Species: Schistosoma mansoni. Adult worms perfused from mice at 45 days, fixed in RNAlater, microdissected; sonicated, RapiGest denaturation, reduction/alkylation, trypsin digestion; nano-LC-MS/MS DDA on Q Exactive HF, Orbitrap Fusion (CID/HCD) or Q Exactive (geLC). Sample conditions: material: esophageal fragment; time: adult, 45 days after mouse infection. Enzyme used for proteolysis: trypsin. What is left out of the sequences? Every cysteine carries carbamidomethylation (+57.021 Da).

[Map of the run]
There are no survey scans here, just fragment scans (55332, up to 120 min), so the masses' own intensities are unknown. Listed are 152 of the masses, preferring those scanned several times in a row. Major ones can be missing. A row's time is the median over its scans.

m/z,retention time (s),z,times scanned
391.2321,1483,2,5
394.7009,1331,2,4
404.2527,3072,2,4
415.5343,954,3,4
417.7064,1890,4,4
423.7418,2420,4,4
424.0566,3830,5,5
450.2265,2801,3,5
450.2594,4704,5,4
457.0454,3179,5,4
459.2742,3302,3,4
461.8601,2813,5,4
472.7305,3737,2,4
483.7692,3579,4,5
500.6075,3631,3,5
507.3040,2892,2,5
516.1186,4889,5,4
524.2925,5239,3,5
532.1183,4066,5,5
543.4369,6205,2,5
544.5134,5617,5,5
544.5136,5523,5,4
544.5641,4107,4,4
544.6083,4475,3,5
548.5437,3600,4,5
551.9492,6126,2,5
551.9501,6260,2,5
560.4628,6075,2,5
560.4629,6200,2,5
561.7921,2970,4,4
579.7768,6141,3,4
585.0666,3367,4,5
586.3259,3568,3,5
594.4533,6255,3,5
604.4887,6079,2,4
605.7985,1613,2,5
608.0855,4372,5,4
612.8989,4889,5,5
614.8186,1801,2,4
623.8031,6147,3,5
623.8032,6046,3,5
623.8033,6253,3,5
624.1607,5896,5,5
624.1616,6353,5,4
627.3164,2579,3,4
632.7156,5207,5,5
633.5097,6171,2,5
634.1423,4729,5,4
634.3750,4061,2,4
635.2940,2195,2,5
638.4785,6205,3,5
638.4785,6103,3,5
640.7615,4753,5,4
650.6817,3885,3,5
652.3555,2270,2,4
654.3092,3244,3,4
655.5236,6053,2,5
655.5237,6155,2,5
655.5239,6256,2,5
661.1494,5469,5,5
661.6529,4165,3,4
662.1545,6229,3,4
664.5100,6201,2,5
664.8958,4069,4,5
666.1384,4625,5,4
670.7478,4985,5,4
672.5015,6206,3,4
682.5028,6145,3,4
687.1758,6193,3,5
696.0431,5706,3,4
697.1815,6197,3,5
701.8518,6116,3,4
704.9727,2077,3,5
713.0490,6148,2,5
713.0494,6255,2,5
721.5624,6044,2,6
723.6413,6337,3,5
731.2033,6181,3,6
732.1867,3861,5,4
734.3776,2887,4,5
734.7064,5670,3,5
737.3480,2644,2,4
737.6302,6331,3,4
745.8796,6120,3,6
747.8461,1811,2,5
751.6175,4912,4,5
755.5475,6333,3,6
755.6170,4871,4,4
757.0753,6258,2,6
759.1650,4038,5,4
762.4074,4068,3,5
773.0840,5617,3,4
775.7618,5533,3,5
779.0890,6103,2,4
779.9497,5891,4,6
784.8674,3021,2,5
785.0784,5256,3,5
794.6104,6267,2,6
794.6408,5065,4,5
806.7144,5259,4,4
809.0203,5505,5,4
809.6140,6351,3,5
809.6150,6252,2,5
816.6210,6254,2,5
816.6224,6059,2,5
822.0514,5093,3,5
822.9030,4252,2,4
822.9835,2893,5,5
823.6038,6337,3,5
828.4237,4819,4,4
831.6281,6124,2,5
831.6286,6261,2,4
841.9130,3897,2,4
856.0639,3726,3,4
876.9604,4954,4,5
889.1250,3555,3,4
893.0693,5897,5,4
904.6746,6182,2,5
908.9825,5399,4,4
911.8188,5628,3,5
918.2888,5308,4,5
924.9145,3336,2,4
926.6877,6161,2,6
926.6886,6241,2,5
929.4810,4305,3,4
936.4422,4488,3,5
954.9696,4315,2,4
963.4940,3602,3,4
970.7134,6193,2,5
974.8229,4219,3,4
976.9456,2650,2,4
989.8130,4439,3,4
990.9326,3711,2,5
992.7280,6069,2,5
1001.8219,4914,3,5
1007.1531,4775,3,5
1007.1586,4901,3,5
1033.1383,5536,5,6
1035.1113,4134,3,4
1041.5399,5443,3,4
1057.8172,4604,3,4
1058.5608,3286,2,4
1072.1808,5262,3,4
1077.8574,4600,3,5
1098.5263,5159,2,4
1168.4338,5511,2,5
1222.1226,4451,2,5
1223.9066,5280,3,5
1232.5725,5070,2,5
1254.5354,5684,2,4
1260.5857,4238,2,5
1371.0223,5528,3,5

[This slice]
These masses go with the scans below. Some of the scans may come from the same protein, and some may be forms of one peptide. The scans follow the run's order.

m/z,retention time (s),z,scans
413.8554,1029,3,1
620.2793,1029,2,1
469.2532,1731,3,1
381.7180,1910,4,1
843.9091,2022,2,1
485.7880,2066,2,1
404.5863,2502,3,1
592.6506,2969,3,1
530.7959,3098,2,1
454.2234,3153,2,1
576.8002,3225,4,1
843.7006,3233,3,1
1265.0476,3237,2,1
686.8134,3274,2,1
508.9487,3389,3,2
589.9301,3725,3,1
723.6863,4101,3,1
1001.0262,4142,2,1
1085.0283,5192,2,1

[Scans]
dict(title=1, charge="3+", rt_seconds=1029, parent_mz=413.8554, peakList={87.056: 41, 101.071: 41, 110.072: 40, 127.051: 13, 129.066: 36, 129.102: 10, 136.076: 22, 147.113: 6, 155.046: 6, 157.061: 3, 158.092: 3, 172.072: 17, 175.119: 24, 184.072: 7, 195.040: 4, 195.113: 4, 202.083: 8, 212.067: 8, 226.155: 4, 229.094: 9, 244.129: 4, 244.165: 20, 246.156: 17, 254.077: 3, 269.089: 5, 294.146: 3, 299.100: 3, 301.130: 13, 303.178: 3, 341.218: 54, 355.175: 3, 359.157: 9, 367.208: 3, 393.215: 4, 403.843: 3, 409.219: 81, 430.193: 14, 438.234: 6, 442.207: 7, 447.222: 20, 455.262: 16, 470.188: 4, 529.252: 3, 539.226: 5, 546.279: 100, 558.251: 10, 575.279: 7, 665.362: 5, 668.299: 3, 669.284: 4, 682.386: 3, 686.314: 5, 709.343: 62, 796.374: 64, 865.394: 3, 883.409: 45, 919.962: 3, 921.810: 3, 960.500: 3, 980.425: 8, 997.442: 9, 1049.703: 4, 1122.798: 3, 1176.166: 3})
Matched peaks:
87.056: Imm-N
101.071: a2
110.072: Imm-H
129.066: b2
136.076: Imm-Y
158.092: y1-NH3
172.072: int. GN
175.119: y1
184.072: int. NS-H2O
202.083: int. NS
229.094: int. NN
246.156: y2
301.130: int. YH
355.175: y5²⁺
409.219: y3
442.207: y7²⁺
529.252: y4-NH3
546.279: y4
709.343: y5
796.374: y6
865.394: y7-H2O
883.409: y7
980.425: y8-NH3
997.442: y8
Rank 1: AGNNSSYHYAR (confident, 99%)
Probable second peptide in the scan: KDDAQQVNPPK (3+, m/z 413.88): y1 147.113, b2 244.129, y2 244.165, y3 341.218, b3 359.157, b4 430.193, y4 455.262, b5 558.251, y6 682.386, b6 686.314

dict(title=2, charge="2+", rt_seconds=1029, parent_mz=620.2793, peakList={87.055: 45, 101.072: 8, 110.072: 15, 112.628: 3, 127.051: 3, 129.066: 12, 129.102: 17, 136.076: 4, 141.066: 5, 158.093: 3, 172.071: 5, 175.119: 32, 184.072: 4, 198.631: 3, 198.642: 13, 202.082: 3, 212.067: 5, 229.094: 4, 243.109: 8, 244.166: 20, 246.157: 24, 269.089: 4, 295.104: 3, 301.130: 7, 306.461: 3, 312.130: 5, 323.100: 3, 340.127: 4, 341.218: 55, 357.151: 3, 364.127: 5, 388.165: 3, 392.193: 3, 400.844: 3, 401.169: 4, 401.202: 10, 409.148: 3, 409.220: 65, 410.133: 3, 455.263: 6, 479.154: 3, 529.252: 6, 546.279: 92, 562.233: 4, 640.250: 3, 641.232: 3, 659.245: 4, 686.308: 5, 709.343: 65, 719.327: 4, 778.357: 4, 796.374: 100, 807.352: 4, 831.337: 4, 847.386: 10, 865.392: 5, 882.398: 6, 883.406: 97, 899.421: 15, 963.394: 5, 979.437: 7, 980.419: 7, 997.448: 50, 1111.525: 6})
Same neutral mass as scan 1, in a different charge state and at about the same time. Shared peaks include scan 1's y1, y2, y3, y4, y5, y6, y7 and y8.
Matched peaks:
87.055: Imm-N
101.072: a2
110.072: Imm-H
129.066: b2
136.076: Imm-Y
158.093: y1-NH3
172.071: int. GN
175.119: y1
184.072: int. NS-H2O
202.082: int. NS
229.094: int. NN
243.109: b3
246.157: y2
301.130: int. YH
340.127: b4-NH3
357.151: b4
388.165: int. SYH
392.193: y3-NH3
409.220: y3
529.252: y4-NH3
546.279: y4
709.343: y5
778.357: y6-H2O
796.374: y6
831.337: b8
865.392: y7-H2O
883.406: y7
979.437: y8-H2O
980.419: y8-NH3
997.448: y8
Rank 1: AGNNSSYHYAR (confident, 99%)
Probable second peptide in the scan: KDDAQQVNPPK (2+, m/z 620.32): y2 244.166, y3 341.218, y4 455.263, b6 686.308, b8 899.421

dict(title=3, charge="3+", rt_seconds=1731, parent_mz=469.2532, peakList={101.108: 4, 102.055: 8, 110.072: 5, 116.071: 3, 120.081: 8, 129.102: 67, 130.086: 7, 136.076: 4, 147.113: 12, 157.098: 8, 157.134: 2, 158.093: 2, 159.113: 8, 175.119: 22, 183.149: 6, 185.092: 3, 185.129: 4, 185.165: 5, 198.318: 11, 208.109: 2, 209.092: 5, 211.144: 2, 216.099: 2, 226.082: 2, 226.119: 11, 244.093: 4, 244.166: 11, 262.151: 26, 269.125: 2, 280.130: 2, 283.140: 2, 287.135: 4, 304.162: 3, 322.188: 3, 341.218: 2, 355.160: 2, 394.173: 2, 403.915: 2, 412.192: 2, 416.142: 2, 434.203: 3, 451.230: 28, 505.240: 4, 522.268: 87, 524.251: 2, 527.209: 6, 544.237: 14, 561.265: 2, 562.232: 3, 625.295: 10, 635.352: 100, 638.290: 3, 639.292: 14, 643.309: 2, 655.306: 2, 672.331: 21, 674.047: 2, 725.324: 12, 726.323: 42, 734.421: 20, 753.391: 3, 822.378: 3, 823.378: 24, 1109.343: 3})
Matched peaks:
101.108: a1
102.055: Imm-E
120.081: Imm-F
157.134: int. IA-CO
158.093: y1-NH3
175.119: y1
185.129: int. IA
216.099: int. NE-CO
226.082: int. NE-H2O
226.119: y3²⁺
244.093: int. NE
287.135: y2-NH3
304.162: y2
355.160: b3-NH3
416.142: int. NEGD
434.203: y3-NH3
451.230: y3
505.240: y4-NH3
522.268: y4
527.209: b5-NH3
544.237: b5
635.352: y5
655.306: b6-NH3
672.331: b6
734.421: y6
753.391: b7-H2O
Rank 1: KNEGDKVIAFER (confident, 99%)

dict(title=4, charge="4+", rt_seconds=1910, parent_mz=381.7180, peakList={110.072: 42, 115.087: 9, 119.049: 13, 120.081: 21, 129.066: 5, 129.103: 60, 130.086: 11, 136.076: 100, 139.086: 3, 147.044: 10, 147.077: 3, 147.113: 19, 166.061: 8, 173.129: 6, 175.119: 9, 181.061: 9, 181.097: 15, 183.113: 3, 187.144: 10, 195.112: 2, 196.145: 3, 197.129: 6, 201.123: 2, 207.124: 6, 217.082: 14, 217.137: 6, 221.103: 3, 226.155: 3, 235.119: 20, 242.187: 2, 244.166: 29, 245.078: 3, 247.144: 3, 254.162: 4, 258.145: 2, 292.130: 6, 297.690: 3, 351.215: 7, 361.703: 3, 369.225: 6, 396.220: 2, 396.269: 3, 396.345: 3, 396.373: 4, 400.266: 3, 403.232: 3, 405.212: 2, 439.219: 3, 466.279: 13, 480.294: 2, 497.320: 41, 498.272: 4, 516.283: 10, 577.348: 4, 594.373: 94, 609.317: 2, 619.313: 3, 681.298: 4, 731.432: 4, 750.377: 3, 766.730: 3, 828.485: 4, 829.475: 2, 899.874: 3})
Matched peaks:
110.072: Imm-H
129.103: y1-H2O
130.086: y1-NH3
136.076: Imm-Y
147.113: y1
195.112: int. PP
207.124: int. PH-CO
226.155: y2-H2O
235.119: int. PH
242.187: int. LK
244.166: y2
254.162: int. PR
292.130: b2
297.690: y5²⁺
351.215: int. PPR
400.266: y3
405.212: b3
480.294: y4-NH3
497.320: y4
516.283: b4-NH3
577.348: y5-NH3
594.373: y5
731.432: y6
828.485: y7
Rank 1: YQLKYPHPPRPK (confident, 99%)

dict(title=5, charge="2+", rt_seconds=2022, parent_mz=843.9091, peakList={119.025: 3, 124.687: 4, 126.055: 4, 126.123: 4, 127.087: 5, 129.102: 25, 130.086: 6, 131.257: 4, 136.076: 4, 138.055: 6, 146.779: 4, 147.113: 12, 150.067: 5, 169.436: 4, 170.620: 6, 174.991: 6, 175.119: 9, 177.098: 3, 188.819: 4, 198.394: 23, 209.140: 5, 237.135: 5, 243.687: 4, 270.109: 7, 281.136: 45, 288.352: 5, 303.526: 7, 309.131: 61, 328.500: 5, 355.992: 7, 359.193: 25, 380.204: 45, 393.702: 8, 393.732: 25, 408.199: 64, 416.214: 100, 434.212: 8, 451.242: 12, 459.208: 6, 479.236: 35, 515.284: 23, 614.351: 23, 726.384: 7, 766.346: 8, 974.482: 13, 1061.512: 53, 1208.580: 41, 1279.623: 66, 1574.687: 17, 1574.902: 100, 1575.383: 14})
Matched peaks:
129.102: y1-H2O
130.086: y1-NH3
147.113: y1
209.140: int. HV-CO
237.135: int. HV
270.109: int. GPD
281.136: a4
309.131: b4
359.193: y3
380.204: a5
408.199: b5
416.214: y4
451.242: a6
479.236: b6
515.284: y5
614.351: y6
974.482: y10
1061.512: y11
1208.580: y12
1279.623: y13
Rank 1: GGGHVAFSGTSDVVGPDK (confident, 99%)

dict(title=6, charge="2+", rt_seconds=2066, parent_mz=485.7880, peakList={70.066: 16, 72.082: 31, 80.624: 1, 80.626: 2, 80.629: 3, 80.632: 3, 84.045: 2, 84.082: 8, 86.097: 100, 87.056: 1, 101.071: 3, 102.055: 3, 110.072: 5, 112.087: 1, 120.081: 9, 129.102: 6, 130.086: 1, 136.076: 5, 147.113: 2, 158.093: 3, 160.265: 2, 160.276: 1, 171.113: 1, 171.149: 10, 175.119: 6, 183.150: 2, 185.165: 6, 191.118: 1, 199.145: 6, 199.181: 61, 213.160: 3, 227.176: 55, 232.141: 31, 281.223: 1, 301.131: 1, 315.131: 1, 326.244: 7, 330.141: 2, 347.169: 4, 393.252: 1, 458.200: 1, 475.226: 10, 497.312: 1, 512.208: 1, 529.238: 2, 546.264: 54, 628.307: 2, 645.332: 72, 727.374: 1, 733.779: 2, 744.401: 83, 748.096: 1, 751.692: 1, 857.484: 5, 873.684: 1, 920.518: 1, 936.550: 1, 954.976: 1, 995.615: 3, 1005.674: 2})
Matched peaks:
72.082: Imm-V
84.045: Imm-Q-NH3
86.097: Imm-L/I
101.071: Imm-Q
112.087: Imm-R-NH3
158.093: y1-NH3
171.113: int. VA
171.149: int. VV-CO
175.119: y1
185.165: int. LV-CO
199.145: int. VV
199.181: a2
213.160: int. LV
227.176: b2
232.141: y2
315.131: int. AQD
326.244: b3
330.141: y3-NH3
347.169: y3
458.200: y4-NH3
475.226: y4
529.238: y5-NH3
546.264: y5
628.307: y6-NH3
645.332: y6
727.374: y7-NH3
744.401: y7
857.484: y8
Rank 1: LLVVAQDGR (confident, 99%)

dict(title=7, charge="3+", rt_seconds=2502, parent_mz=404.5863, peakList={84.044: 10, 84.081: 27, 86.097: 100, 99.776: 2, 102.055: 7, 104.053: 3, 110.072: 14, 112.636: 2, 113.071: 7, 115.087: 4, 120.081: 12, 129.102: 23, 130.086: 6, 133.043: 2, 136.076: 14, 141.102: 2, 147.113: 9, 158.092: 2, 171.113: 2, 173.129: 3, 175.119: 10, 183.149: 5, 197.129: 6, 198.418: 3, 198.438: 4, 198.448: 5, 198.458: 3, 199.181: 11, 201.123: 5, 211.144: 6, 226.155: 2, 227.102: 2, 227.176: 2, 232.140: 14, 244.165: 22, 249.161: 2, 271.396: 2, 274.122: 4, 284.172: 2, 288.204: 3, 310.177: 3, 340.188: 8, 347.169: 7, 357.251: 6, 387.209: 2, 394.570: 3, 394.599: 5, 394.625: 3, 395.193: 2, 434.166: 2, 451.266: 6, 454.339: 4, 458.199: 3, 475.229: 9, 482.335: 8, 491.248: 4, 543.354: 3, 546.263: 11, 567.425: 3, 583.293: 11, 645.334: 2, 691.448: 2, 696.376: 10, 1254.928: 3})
Against scan 6, this peptide measures about 241.18 Da heavier. Recurring here: that scan's y1, y2, y3, y4, y5 and y6. Shifted by that mass: scan 6's b3 to 567.425 (b5 here).
Matched peaks:
84.044: Imm-Q-NH3
84.081: Imm-K-NH3
86.097: Imm-L/I
158.092: y1-NH3
175.119: y1
232.140: y2
347.169: y3
454.339: int. KLLV
458.199: y4-NH3
475.229: y4
546.263: y5
567.425: b5
645.334: y6
Rank 1: IKLLVVAQDGR (confident, 98%)

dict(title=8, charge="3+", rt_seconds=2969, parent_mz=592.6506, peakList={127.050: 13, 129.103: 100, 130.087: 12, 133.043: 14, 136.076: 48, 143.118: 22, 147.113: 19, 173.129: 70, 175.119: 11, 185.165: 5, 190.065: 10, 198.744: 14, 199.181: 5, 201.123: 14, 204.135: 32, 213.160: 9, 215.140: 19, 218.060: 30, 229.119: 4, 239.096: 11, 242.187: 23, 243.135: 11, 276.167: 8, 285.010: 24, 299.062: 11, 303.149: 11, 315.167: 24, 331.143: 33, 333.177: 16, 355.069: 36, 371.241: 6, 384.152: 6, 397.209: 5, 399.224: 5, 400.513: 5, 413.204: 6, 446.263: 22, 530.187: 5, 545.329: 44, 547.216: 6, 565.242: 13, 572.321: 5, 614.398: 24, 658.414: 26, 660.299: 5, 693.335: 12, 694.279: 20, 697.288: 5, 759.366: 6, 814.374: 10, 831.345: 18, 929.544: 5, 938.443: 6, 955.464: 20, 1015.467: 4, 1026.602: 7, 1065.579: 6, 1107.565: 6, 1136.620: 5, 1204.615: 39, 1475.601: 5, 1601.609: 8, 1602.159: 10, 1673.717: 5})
Matched peaks:
129.103: y1-H2O
130.087: y1-NH3
133.043: a1
136.076: Imm-Y
147.113: y1
185.165: int. IV-CO
190.065: a2
204.135: y2
213.160: int. IV
218.060: b2
242.187: int. LK
303.149: a3
315.167: y3-H2O
331.143: b3
333.177: y3
384.152: int. PGDN
399.224: int. VLEG
446.263: y4
545.329: y5
547.216: int. PGDNY
572.321: b5
658.414: y6
660.299: int. PGDNYI
938.443: b9-NH3
955.464: b9
1107.565: y10
1204.615: y11
Rank 1: CGILKPGDNYIVLEGK (confident, 99%)
Probable second peptide in the scan: LEAERDNLDSTLKDTEDALHECETR (5+, m/z 592.88): y1 175.119, b2 243.135, y2 276.167, y4 565.242, y5 694.279, y6 831.345, y8 1015.467, y12 1475.601

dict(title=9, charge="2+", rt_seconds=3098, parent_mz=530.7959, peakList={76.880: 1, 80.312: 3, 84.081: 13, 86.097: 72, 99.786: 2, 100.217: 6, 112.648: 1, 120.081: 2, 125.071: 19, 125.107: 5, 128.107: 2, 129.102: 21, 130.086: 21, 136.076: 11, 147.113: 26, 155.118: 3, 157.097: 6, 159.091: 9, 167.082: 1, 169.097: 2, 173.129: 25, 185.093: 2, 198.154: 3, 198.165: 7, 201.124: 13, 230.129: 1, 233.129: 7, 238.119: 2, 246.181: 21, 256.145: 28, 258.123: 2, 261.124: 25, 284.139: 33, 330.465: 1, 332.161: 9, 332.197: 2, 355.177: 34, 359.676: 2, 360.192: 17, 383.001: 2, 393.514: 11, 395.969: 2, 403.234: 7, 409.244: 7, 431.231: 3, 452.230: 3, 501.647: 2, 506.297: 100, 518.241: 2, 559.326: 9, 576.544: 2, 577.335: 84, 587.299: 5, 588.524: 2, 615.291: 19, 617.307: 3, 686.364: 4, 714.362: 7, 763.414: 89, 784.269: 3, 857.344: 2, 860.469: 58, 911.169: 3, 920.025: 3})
Matched peaks:
84.081: Imm-K-NH3
86.097: Imm-L/I
129.102: y1-H2O
130.086: y1-NH3
136.076: Imm-Y
147.113: y1
157.097: int. SP-CO
159.091: Imm-W
167.082: int. SP-H2O
169.097: int. AP
173.129: a2
185.093: int. SP
201.124: b2
230.129: int. WA-CO
233.129: int. PY-CO
246.181: y2
256.145: int. PW-CO
258.123: int. WA
261.124: int. PY
284.139: int. PW
332.161: int. APY
355.177: int. PWA
360.192: int. PYV
409.244: y3
431.231: int. APYV
452.230: int. PWAP
506.297: y4
518.241: int. WAPY
577.335: y5
615.291: int. PWAPY
714.362: int. PWAPYV
763.414: y6
860.469: y7
Rank 1: LSPWAPYVK (confident, 99%)

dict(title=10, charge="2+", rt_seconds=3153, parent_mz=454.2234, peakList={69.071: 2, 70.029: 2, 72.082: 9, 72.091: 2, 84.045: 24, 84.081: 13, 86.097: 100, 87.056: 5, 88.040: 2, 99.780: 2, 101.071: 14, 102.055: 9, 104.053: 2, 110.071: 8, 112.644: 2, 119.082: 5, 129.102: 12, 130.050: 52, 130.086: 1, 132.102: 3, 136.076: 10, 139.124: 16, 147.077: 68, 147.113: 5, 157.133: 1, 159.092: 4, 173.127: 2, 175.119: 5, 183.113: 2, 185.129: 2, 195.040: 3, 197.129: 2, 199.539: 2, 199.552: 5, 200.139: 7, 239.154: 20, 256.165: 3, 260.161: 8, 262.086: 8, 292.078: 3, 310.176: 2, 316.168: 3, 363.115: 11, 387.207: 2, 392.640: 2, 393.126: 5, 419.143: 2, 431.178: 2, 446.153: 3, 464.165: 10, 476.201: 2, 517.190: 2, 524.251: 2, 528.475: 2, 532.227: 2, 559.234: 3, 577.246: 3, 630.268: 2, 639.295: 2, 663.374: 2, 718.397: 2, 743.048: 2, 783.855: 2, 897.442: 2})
Matched peaks:
84.045: Imm-Q-NH3
86.097: Imm-L/I
101.071: Imm-Q
104.053: Imm-M
130.050: y1-NH3
147.077: y1
157.133: int. AL-CO
185.129: int. AL
256.165: int. ALA
260.161: y2
262.086: b2
292.078: int. CM
316.168: int. MAL
363.115: int. CMA
387.207: int. MALA
393.126: b3
446.153: b4-H2O
464.165: b4
476.201: int. CMAL
559.234: b5-H2O
577.246: b5
630.268: b6-H2O
Rank 1: TCMALALQ (confident, 99%)

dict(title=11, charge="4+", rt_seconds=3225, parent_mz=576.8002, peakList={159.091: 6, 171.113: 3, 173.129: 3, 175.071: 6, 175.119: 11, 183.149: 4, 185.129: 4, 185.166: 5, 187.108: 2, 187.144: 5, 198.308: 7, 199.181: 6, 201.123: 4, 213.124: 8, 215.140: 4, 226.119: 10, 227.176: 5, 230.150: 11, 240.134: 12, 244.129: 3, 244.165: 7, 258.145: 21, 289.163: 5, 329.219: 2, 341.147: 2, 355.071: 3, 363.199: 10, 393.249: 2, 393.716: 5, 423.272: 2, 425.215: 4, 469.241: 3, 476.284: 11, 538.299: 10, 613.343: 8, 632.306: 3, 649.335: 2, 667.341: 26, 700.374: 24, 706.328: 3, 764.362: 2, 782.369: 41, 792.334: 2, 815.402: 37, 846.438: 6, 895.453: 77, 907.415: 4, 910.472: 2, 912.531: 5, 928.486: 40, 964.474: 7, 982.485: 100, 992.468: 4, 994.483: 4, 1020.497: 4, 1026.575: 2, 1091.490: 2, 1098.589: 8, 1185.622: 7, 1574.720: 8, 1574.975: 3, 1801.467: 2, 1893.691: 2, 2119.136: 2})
Matched peaks:
175.071: b2
175.119: y1
240.134: int. SGI-H2O
244.129: a3
258.145: int. SGI
341.147: int. PQD
363.199: y3
425.215: int. SHIS
469.241: int. PQDK
476.284: y4
613.343: y5
632.306: int. PQDKY
700.374: y6
815.402: y7
907.415: b8
910.472: y8-H2O
928.486: y8
1020.497: b9
1098.589: y10
1185.622: y11
Rank 1: SSPQDKYTLVSGIIDSHISTR (confident, 99%)

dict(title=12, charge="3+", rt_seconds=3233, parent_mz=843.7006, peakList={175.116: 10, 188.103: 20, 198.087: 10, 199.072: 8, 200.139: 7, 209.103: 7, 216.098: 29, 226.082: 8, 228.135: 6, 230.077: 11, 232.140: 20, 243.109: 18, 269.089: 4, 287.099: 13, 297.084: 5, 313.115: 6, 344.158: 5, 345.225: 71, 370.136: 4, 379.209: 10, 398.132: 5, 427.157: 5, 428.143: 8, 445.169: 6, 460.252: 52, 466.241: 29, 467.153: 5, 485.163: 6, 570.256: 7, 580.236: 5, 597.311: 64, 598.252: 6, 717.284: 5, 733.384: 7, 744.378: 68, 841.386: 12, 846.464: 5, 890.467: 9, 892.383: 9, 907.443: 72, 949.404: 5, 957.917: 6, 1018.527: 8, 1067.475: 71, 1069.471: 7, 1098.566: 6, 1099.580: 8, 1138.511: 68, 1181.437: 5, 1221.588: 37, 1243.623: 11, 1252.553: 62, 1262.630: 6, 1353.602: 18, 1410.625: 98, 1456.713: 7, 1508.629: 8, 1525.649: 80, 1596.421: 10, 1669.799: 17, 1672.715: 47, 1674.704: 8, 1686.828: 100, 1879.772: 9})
Matched peaks:
188.103: a2
198.087: b2-H2O
199.072: b2-NH3
200.139: int. LN-CO
216.098: b2
228.135: int. LN
230.077: int. ND
232.140: y2
243.109: int. NQ
287.099: int. NDG
313.115: b3-NH3
344.158: int. GTNA
345.225: y3
427.157: b4-H2O
428.143: b4-NH3
445.169: b4
460.252: y4
485.163: b5-NH3
597.311: y5
598.252: b6-NH3
744.378: y6
892.383: y15-NH3²⁺
907.443: y7
949.404: y16-NH3²⁺
957.917: y16²⁺
1067.475: y8
1138.511: y9
1252.553: y10
1353.602: y11
1410.625: y12
1508.629: y13-NH3
1525.649: y13
1672.715: y14
Rank 1: NTNDGLNQFDGTNACYFHDLGR (confident, 99%)

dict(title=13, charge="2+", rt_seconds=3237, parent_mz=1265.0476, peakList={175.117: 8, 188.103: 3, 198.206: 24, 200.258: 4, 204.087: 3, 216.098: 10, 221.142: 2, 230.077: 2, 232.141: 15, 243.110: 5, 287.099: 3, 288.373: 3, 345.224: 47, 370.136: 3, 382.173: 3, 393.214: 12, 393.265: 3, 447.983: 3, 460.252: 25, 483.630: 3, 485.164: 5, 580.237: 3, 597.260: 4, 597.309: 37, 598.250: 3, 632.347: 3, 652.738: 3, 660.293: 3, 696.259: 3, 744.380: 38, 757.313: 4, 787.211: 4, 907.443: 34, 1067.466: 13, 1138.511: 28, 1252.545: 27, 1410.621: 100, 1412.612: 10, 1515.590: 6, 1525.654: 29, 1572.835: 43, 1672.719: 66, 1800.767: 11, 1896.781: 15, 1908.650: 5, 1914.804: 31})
The same neutral mass as scan 12, at another charge and at about the same time. Shared peaks include scan 12's y6, y7, y8, y9, y10, y12, y13 and y14.
Matched peaks:
175.117: y1
188.103: a2
216.098: b2
230.077: int. ND
232.141: y2
243.110: int. NQ
287.099: int. NDG
345.224: y3
460.252: y4
485.164: b5-NH3
597.260: b6-H2O
597.309: y5
598.250: b6-NH3
744.380: y6
907.443: y7
1067.466: y8
1138.511: y9
1252.545: y10
1410.621: y12
1525.654: y13
1672.719: y14
1800.767: y15
1914.804: y16
Rank 1: NTNDGLNQFDGTNACYFHDLGR (confident, 99%)

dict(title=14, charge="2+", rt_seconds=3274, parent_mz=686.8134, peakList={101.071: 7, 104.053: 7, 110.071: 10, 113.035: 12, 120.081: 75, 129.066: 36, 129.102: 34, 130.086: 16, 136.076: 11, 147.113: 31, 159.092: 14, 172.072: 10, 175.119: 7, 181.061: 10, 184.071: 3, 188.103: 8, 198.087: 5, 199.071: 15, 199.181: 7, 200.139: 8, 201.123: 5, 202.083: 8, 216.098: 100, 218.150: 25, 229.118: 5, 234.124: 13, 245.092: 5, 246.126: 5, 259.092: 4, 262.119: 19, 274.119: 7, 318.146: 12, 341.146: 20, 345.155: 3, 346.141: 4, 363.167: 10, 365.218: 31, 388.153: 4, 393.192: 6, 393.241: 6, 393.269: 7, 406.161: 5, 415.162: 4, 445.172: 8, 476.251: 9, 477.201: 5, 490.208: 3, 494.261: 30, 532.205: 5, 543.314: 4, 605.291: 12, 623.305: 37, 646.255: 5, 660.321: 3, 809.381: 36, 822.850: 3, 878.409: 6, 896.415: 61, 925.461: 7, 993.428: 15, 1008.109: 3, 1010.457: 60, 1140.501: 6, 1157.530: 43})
Matched peaks:
120.081: Imm-F
129.102: y1-H2O
130.086: y1-NH3
147.113: y1
159.092: Imm-W
184.071: int. NS-H2O
188.103: a2
198.087: b2-H2O
199.071: b2-NH3
200.139: y2-H2O
201.123: y2-NH3
202.083: int. NS
216.098: b2
218.150: y2
234.124: int. NF-CO
246.126: int. SW-CO
259.092: int. EE
262.119: int. NF
274.119: int. SW
345.155: b3-H2O
346.141: b3-NH3
363.167: b3
365.218: y3
388.153: int. EEF-H2O
406.161: int. EEF
445.172: int. WEE
476.251: y4-H2O
477.201: int. EEFA
494.261: y4
532.205: int. SWEE
605.291: y5-H2O
623.305: y5
809.381: y6
878.409: y7-H2O
896.415: y7
993.428: y8-NH3
1010.457: y8
1140.501: y9-NH3
1157.530: y9
Rank 1: TNFNSWEEFAK (confident, 99%)

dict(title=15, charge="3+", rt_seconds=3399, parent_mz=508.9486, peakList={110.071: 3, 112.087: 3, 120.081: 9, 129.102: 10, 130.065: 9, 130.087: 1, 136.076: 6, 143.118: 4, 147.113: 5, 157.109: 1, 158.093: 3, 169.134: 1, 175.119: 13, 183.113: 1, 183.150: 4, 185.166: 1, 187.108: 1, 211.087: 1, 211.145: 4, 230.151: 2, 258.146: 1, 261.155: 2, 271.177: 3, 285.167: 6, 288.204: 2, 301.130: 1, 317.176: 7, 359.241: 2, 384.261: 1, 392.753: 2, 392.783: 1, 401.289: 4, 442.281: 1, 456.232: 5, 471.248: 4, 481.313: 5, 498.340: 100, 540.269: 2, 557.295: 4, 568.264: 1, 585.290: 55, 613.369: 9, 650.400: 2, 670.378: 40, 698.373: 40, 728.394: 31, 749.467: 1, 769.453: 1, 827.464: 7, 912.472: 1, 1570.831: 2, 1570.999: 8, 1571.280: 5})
Matched peaks:
112.087: Imm-R-NH3
157.109: y1-H2O
158.093: y1-NH3
175.119: y1
183.150: int. PL-CO
211.145: int. PL
271.177: y2-NH3
285.167: b2
288.204: y2
301.130: int. WN
384.261: y3-NH3
401.289: y3
471.248: b3
481.313: y4-NH3
498.340: y4
557.295: a4
568.264: b4-NH3
585.290: b4
613.369: y5
670.378: a5
698.373: b5
728.394: y6
827.464: y7
912.472: b7
Rank 1: RQWNLVDDPLLR (confident, 99%)

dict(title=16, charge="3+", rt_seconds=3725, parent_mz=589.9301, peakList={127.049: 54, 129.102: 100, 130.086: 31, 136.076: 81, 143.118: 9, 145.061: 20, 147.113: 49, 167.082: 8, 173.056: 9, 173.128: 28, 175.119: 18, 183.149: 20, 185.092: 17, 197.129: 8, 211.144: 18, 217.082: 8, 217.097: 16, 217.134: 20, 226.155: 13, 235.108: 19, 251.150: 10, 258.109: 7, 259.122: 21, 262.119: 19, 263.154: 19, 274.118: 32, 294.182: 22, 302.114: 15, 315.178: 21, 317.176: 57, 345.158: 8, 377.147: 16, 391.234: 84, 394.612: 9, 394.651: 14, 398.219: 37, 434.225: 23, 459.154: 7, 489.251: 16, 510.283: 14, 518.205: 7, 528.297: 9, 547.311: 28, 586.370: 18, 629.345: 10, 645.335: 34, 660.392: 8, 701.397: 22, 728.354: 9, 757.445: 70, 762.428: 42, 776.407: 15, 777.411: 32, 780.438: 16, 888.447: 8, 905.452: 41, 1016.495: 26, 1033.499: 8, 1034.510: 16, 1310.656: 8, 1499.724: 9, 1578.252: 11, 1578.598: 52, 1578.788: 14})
Matched peaks:
129.102: y1-H2O
130.086: y1-NH3
145.061: a2
147.113: y1
173.056: b2
294.182: y2
302.114: b3-H2O
315.178: y5²⁺
377.147: int. DFN
391.234: y3
510.283: y4-H2O
528.297: y4
629.345: y5
776.407: y6
905.452: y7
1016.495: y8-NH3
1033.499: y8
Rank 1: GDFNDWQEFTHPFK (confident, 99%)

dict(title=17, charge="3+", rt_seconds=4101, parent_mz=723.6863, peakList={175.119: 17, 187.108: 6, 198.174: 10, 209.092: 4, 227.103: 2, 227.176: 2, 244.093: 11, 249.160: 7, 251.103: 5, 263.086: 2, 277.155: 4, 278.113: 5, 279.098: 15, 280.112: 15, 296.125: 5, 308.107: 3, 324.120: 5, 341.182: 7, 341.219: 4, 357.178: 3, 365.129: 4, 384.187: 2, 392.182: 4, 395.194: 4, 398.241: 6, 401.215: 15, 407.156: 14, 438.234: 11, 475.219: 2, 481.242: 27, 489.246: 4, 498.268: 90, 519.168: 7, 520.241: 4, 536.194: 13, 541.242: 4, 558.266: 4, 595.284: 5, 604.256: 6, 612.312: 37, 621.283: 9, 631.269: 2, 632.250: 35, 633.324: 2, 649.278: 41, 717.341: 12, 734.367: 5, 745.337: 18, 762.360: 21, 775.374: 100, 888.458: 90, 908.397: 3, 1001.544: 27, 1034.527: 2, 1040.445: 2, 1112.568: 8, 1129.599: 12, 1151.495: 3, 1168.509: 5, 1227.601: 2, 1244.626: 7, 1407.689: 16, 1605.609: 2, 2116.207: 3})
Matched peaks:
175.119: y1
209.092: int. PE-H2O
227.103: int. PE
227.176: int. II
244.093: int. DQ
249.160: int. IY-CO
251.103: int. YD-CO
277.155: int. IY
278.113: int. YN
279.098: int. YD
280.112: a2
308.107: b2
341.219: int. NII
357.178: int. DQL
365.129: b3
384.187: y3-NH3
392.182: int. IYD
398.241: int. GNII
401.215: y3
407.156: int. YDQ
481.242: y4-NH3
498.268: y4
519.168: b5-NH3
520.241: int. IYDQ
536.194: b5
595.284: y5-NH3
612.312: y5
621.283: a6
631.269: b6-H2O
632.250: b6-NH3
649.278: b6
734.367: a7
745.337: b7-NH3
762.360: b7
775.374: y6
888.458: y7
908.397: b8-NH3
1001.544: y8
1040.445: b9
1112.568: y9-NH3
1129.599: y9
1151.495: b10-NH3
1168.509: b10
1227.601: y10-NH3
1244.626: y10
1407.689: y11
Rank 1: CFGGNIIYDQLLYNPPER (confident, 99%)

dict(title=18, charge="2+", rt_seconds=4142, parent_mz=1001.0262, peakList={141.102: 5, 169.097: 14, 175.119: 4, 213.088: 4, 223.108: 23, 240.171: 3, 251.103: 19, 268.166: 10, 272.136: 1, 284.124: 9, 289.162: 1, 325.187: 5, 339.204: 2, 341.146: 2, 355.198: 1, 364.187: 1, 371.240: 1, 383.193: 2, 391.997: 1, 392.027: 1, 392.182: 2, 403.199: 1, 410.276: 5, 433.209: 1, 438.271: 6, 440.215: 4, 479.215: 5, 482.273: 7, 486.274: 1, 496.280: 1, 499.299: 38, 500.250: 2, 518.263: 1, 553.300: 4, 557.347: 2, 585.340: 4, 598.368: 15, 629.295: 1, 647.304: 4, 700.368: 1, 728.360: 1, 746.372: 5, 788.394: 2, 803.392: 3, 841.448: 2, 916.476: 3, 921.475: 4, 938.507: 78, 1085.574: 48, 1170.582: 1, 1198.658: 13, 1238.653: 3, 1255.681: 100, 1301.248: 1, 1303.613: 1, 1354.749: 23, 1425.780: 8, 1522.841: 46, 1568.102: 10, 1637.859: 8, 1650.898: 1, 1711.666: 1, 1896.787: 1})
Matched peaks:
141.102: int. PA-CO
169.097: int. PA
175.119: y1
213.088: int. DP
223.108: a2
251.103: b2
268.166: int. PAV
272.136: y2-NH3
284.124: int. DPA
289.162: y2
325.187: int. PLN
341.146: int. PNE
364.187: b3
383.193: int. DPAV
392.182: int. YID
438.271: int. PAVGL
440.215: int. PNEV
479.215: b4
482.273: y4-NH3
499.299: y4
585.340: int. PAVGLF
598.368: y5
629.295: b6-H2O
647.304: b6
728.360: b7-H2O
746.372: b7
803.392: b8
841.448: y7
916.476: b9
921.475: y8-NH3
938.507: y8
1085.574: y9
1198.658: y10
1238.653: y11-NH3
1255.681: y11
1354.749: y12
1425.780: y13
1522.841: y14
1637.859: y15
Rank 1: SYIDPAVGLFPNEVPLNR (confident, 99%)

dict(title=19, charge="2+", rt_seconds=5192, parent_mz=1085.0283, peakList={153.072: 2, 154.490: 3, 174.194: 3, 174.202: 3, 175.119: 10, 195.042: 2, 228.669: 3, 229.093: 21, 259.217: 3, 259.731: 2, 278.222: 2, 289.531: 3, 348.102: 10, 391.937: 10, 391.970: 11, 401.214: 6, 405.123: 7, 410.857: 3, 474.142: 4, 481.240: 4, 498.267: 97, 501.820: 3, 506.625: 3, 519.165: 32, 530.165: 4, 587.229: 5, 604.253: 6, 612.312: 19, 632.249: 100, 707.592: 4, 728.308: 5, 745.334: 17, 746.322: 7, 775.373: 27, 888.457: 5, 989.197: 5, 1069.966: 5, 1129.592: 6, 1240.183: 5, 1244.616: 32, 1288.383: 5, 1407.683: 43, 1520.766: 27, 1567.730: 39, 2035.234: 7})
Same neutral mass as scan 17, in a different charge state, but 18 min later. Recurring here: that scan's y3, y4, y5, y6, y7, y9, y10 and y11.
Matched peaks:
175.119: y1
229.093: int. GGN
401.214: y3
481.240: y4-NH3
498.267: y4
519.165: b5-NH3
612.312: y5
632.249: b6-NH3
745.334: b7-NH3
775.373: y6
888.457: y7
1129.592: y9
1244.616: y10
1407.683: y11
1520.766: y12
Rank 1: CFGGNIIYDQLLYNPPER (confident, 99%)

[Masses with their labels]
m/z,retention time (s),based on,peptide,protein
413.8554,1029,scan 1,AGNNSSYHYAR,"1,4-alpha-glucan branching enzyme (A0A3Q0KJC9)"
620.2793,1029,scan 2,AGNNSSYHYAR,"1,4-alpha-glucan branching enzyme (A0A3Q0KJC9)"
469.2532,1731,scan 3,KNEGDKVIAFER,"1,4-alpha-glucan branching enzyme (A0A3Q0KJC9)"
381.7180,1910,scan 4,YQLKYPHPPRPK,"1,4-alpha-glucan branching enzyme (A0A3Q0KJC9)"
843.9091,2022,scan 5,GGGHVAFSGTSDVVGPDK,Calcium-transporting ATPase (A0A5K4FAG2)
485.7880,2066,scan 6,LLVVAQDGR,"1,4-alpha-glucan branching enzyme (A0A3Q0KJC9)"
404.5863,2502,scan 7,IKLLVVAQDGR,"1,4-alpha-glucan branching enzyme (A0A3Q0KJC9)"
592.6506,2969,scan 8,CGILKPGDNYIVLEGK,Calcium-transporting ATPase (A0A5K4FAG2)
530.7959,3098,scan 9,LSPWAPYVK,"1,4-alpha-glucan branching enzyme (A0A3Q0KJC9)"
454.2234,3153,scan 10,TCMALALQ,"1,4-alpha-glucan branching enzyme (A0A3Q0KJC9)"
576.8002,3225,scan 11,SSPQDKYTLVSGIIDSHISTR,Calcium-transporting ATPase (A0A5K4FAG2)
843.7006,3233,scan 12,NTNDGLNQFDGTNACYFHDLGR,"1,4-alpha-glucan branching enzyme (A0A3Q0KJC9)"
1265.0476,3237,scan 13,NTNDGLNQFDGTNACYFHDLGR,"1,4-alpha-glucan branching enzyme (A0A3Q0KJC9)"
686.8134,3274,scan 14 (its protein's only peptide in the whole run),TNFNSWEEFAK,Signal recognition particle 9 kDa protein (A0A5K4FD68) (rests on one peptide)
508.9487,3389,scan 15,RQWNLVDDPLLR,"1,4-alpha-glucan branching enzyme (A0A3Q0KJC9)"
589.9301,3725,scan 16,GDFNDWQEFTHPFK,"1,4-alpha-glucan branching enzyme (A0A3Q0KJC9)"
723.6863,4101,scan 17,CFGGNIIYDQLLYNPPER,"1,4-alpha-glucan branching enzyme (A0A3Q0KJC9)"
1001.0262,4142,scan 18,SYIDPAVGLFPNEVPLNR,Calcium-transporting ATPase (A0A5K4FAG2)
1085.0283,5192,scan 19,CFGGNIIYDQLLYNPPER,"1,4-alpha-glucan branching enzyme (A0A3Q0KJC9)"

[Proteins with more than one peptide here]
- Scans 1, 2, 3, 4, 6, 7, 9, 10, 12, 13, 15, 16, 17 and 19: 11 peptides of 1,4-alpha-glucan branching enzyme (A0A3Q0KJC9). These scans cover residues 89-102, 128-138, 143-181, 281-302, 540-562, 593-604 and 677-684 of its 684 residues.
- Scans 5, 8, 11 and 18: 4 peptides of Calcium-transporting ATPase (A0A5K4FAG2). These scans cover residues 318-335, 682-699, 763-778 and 810-830 of its 1233 residues.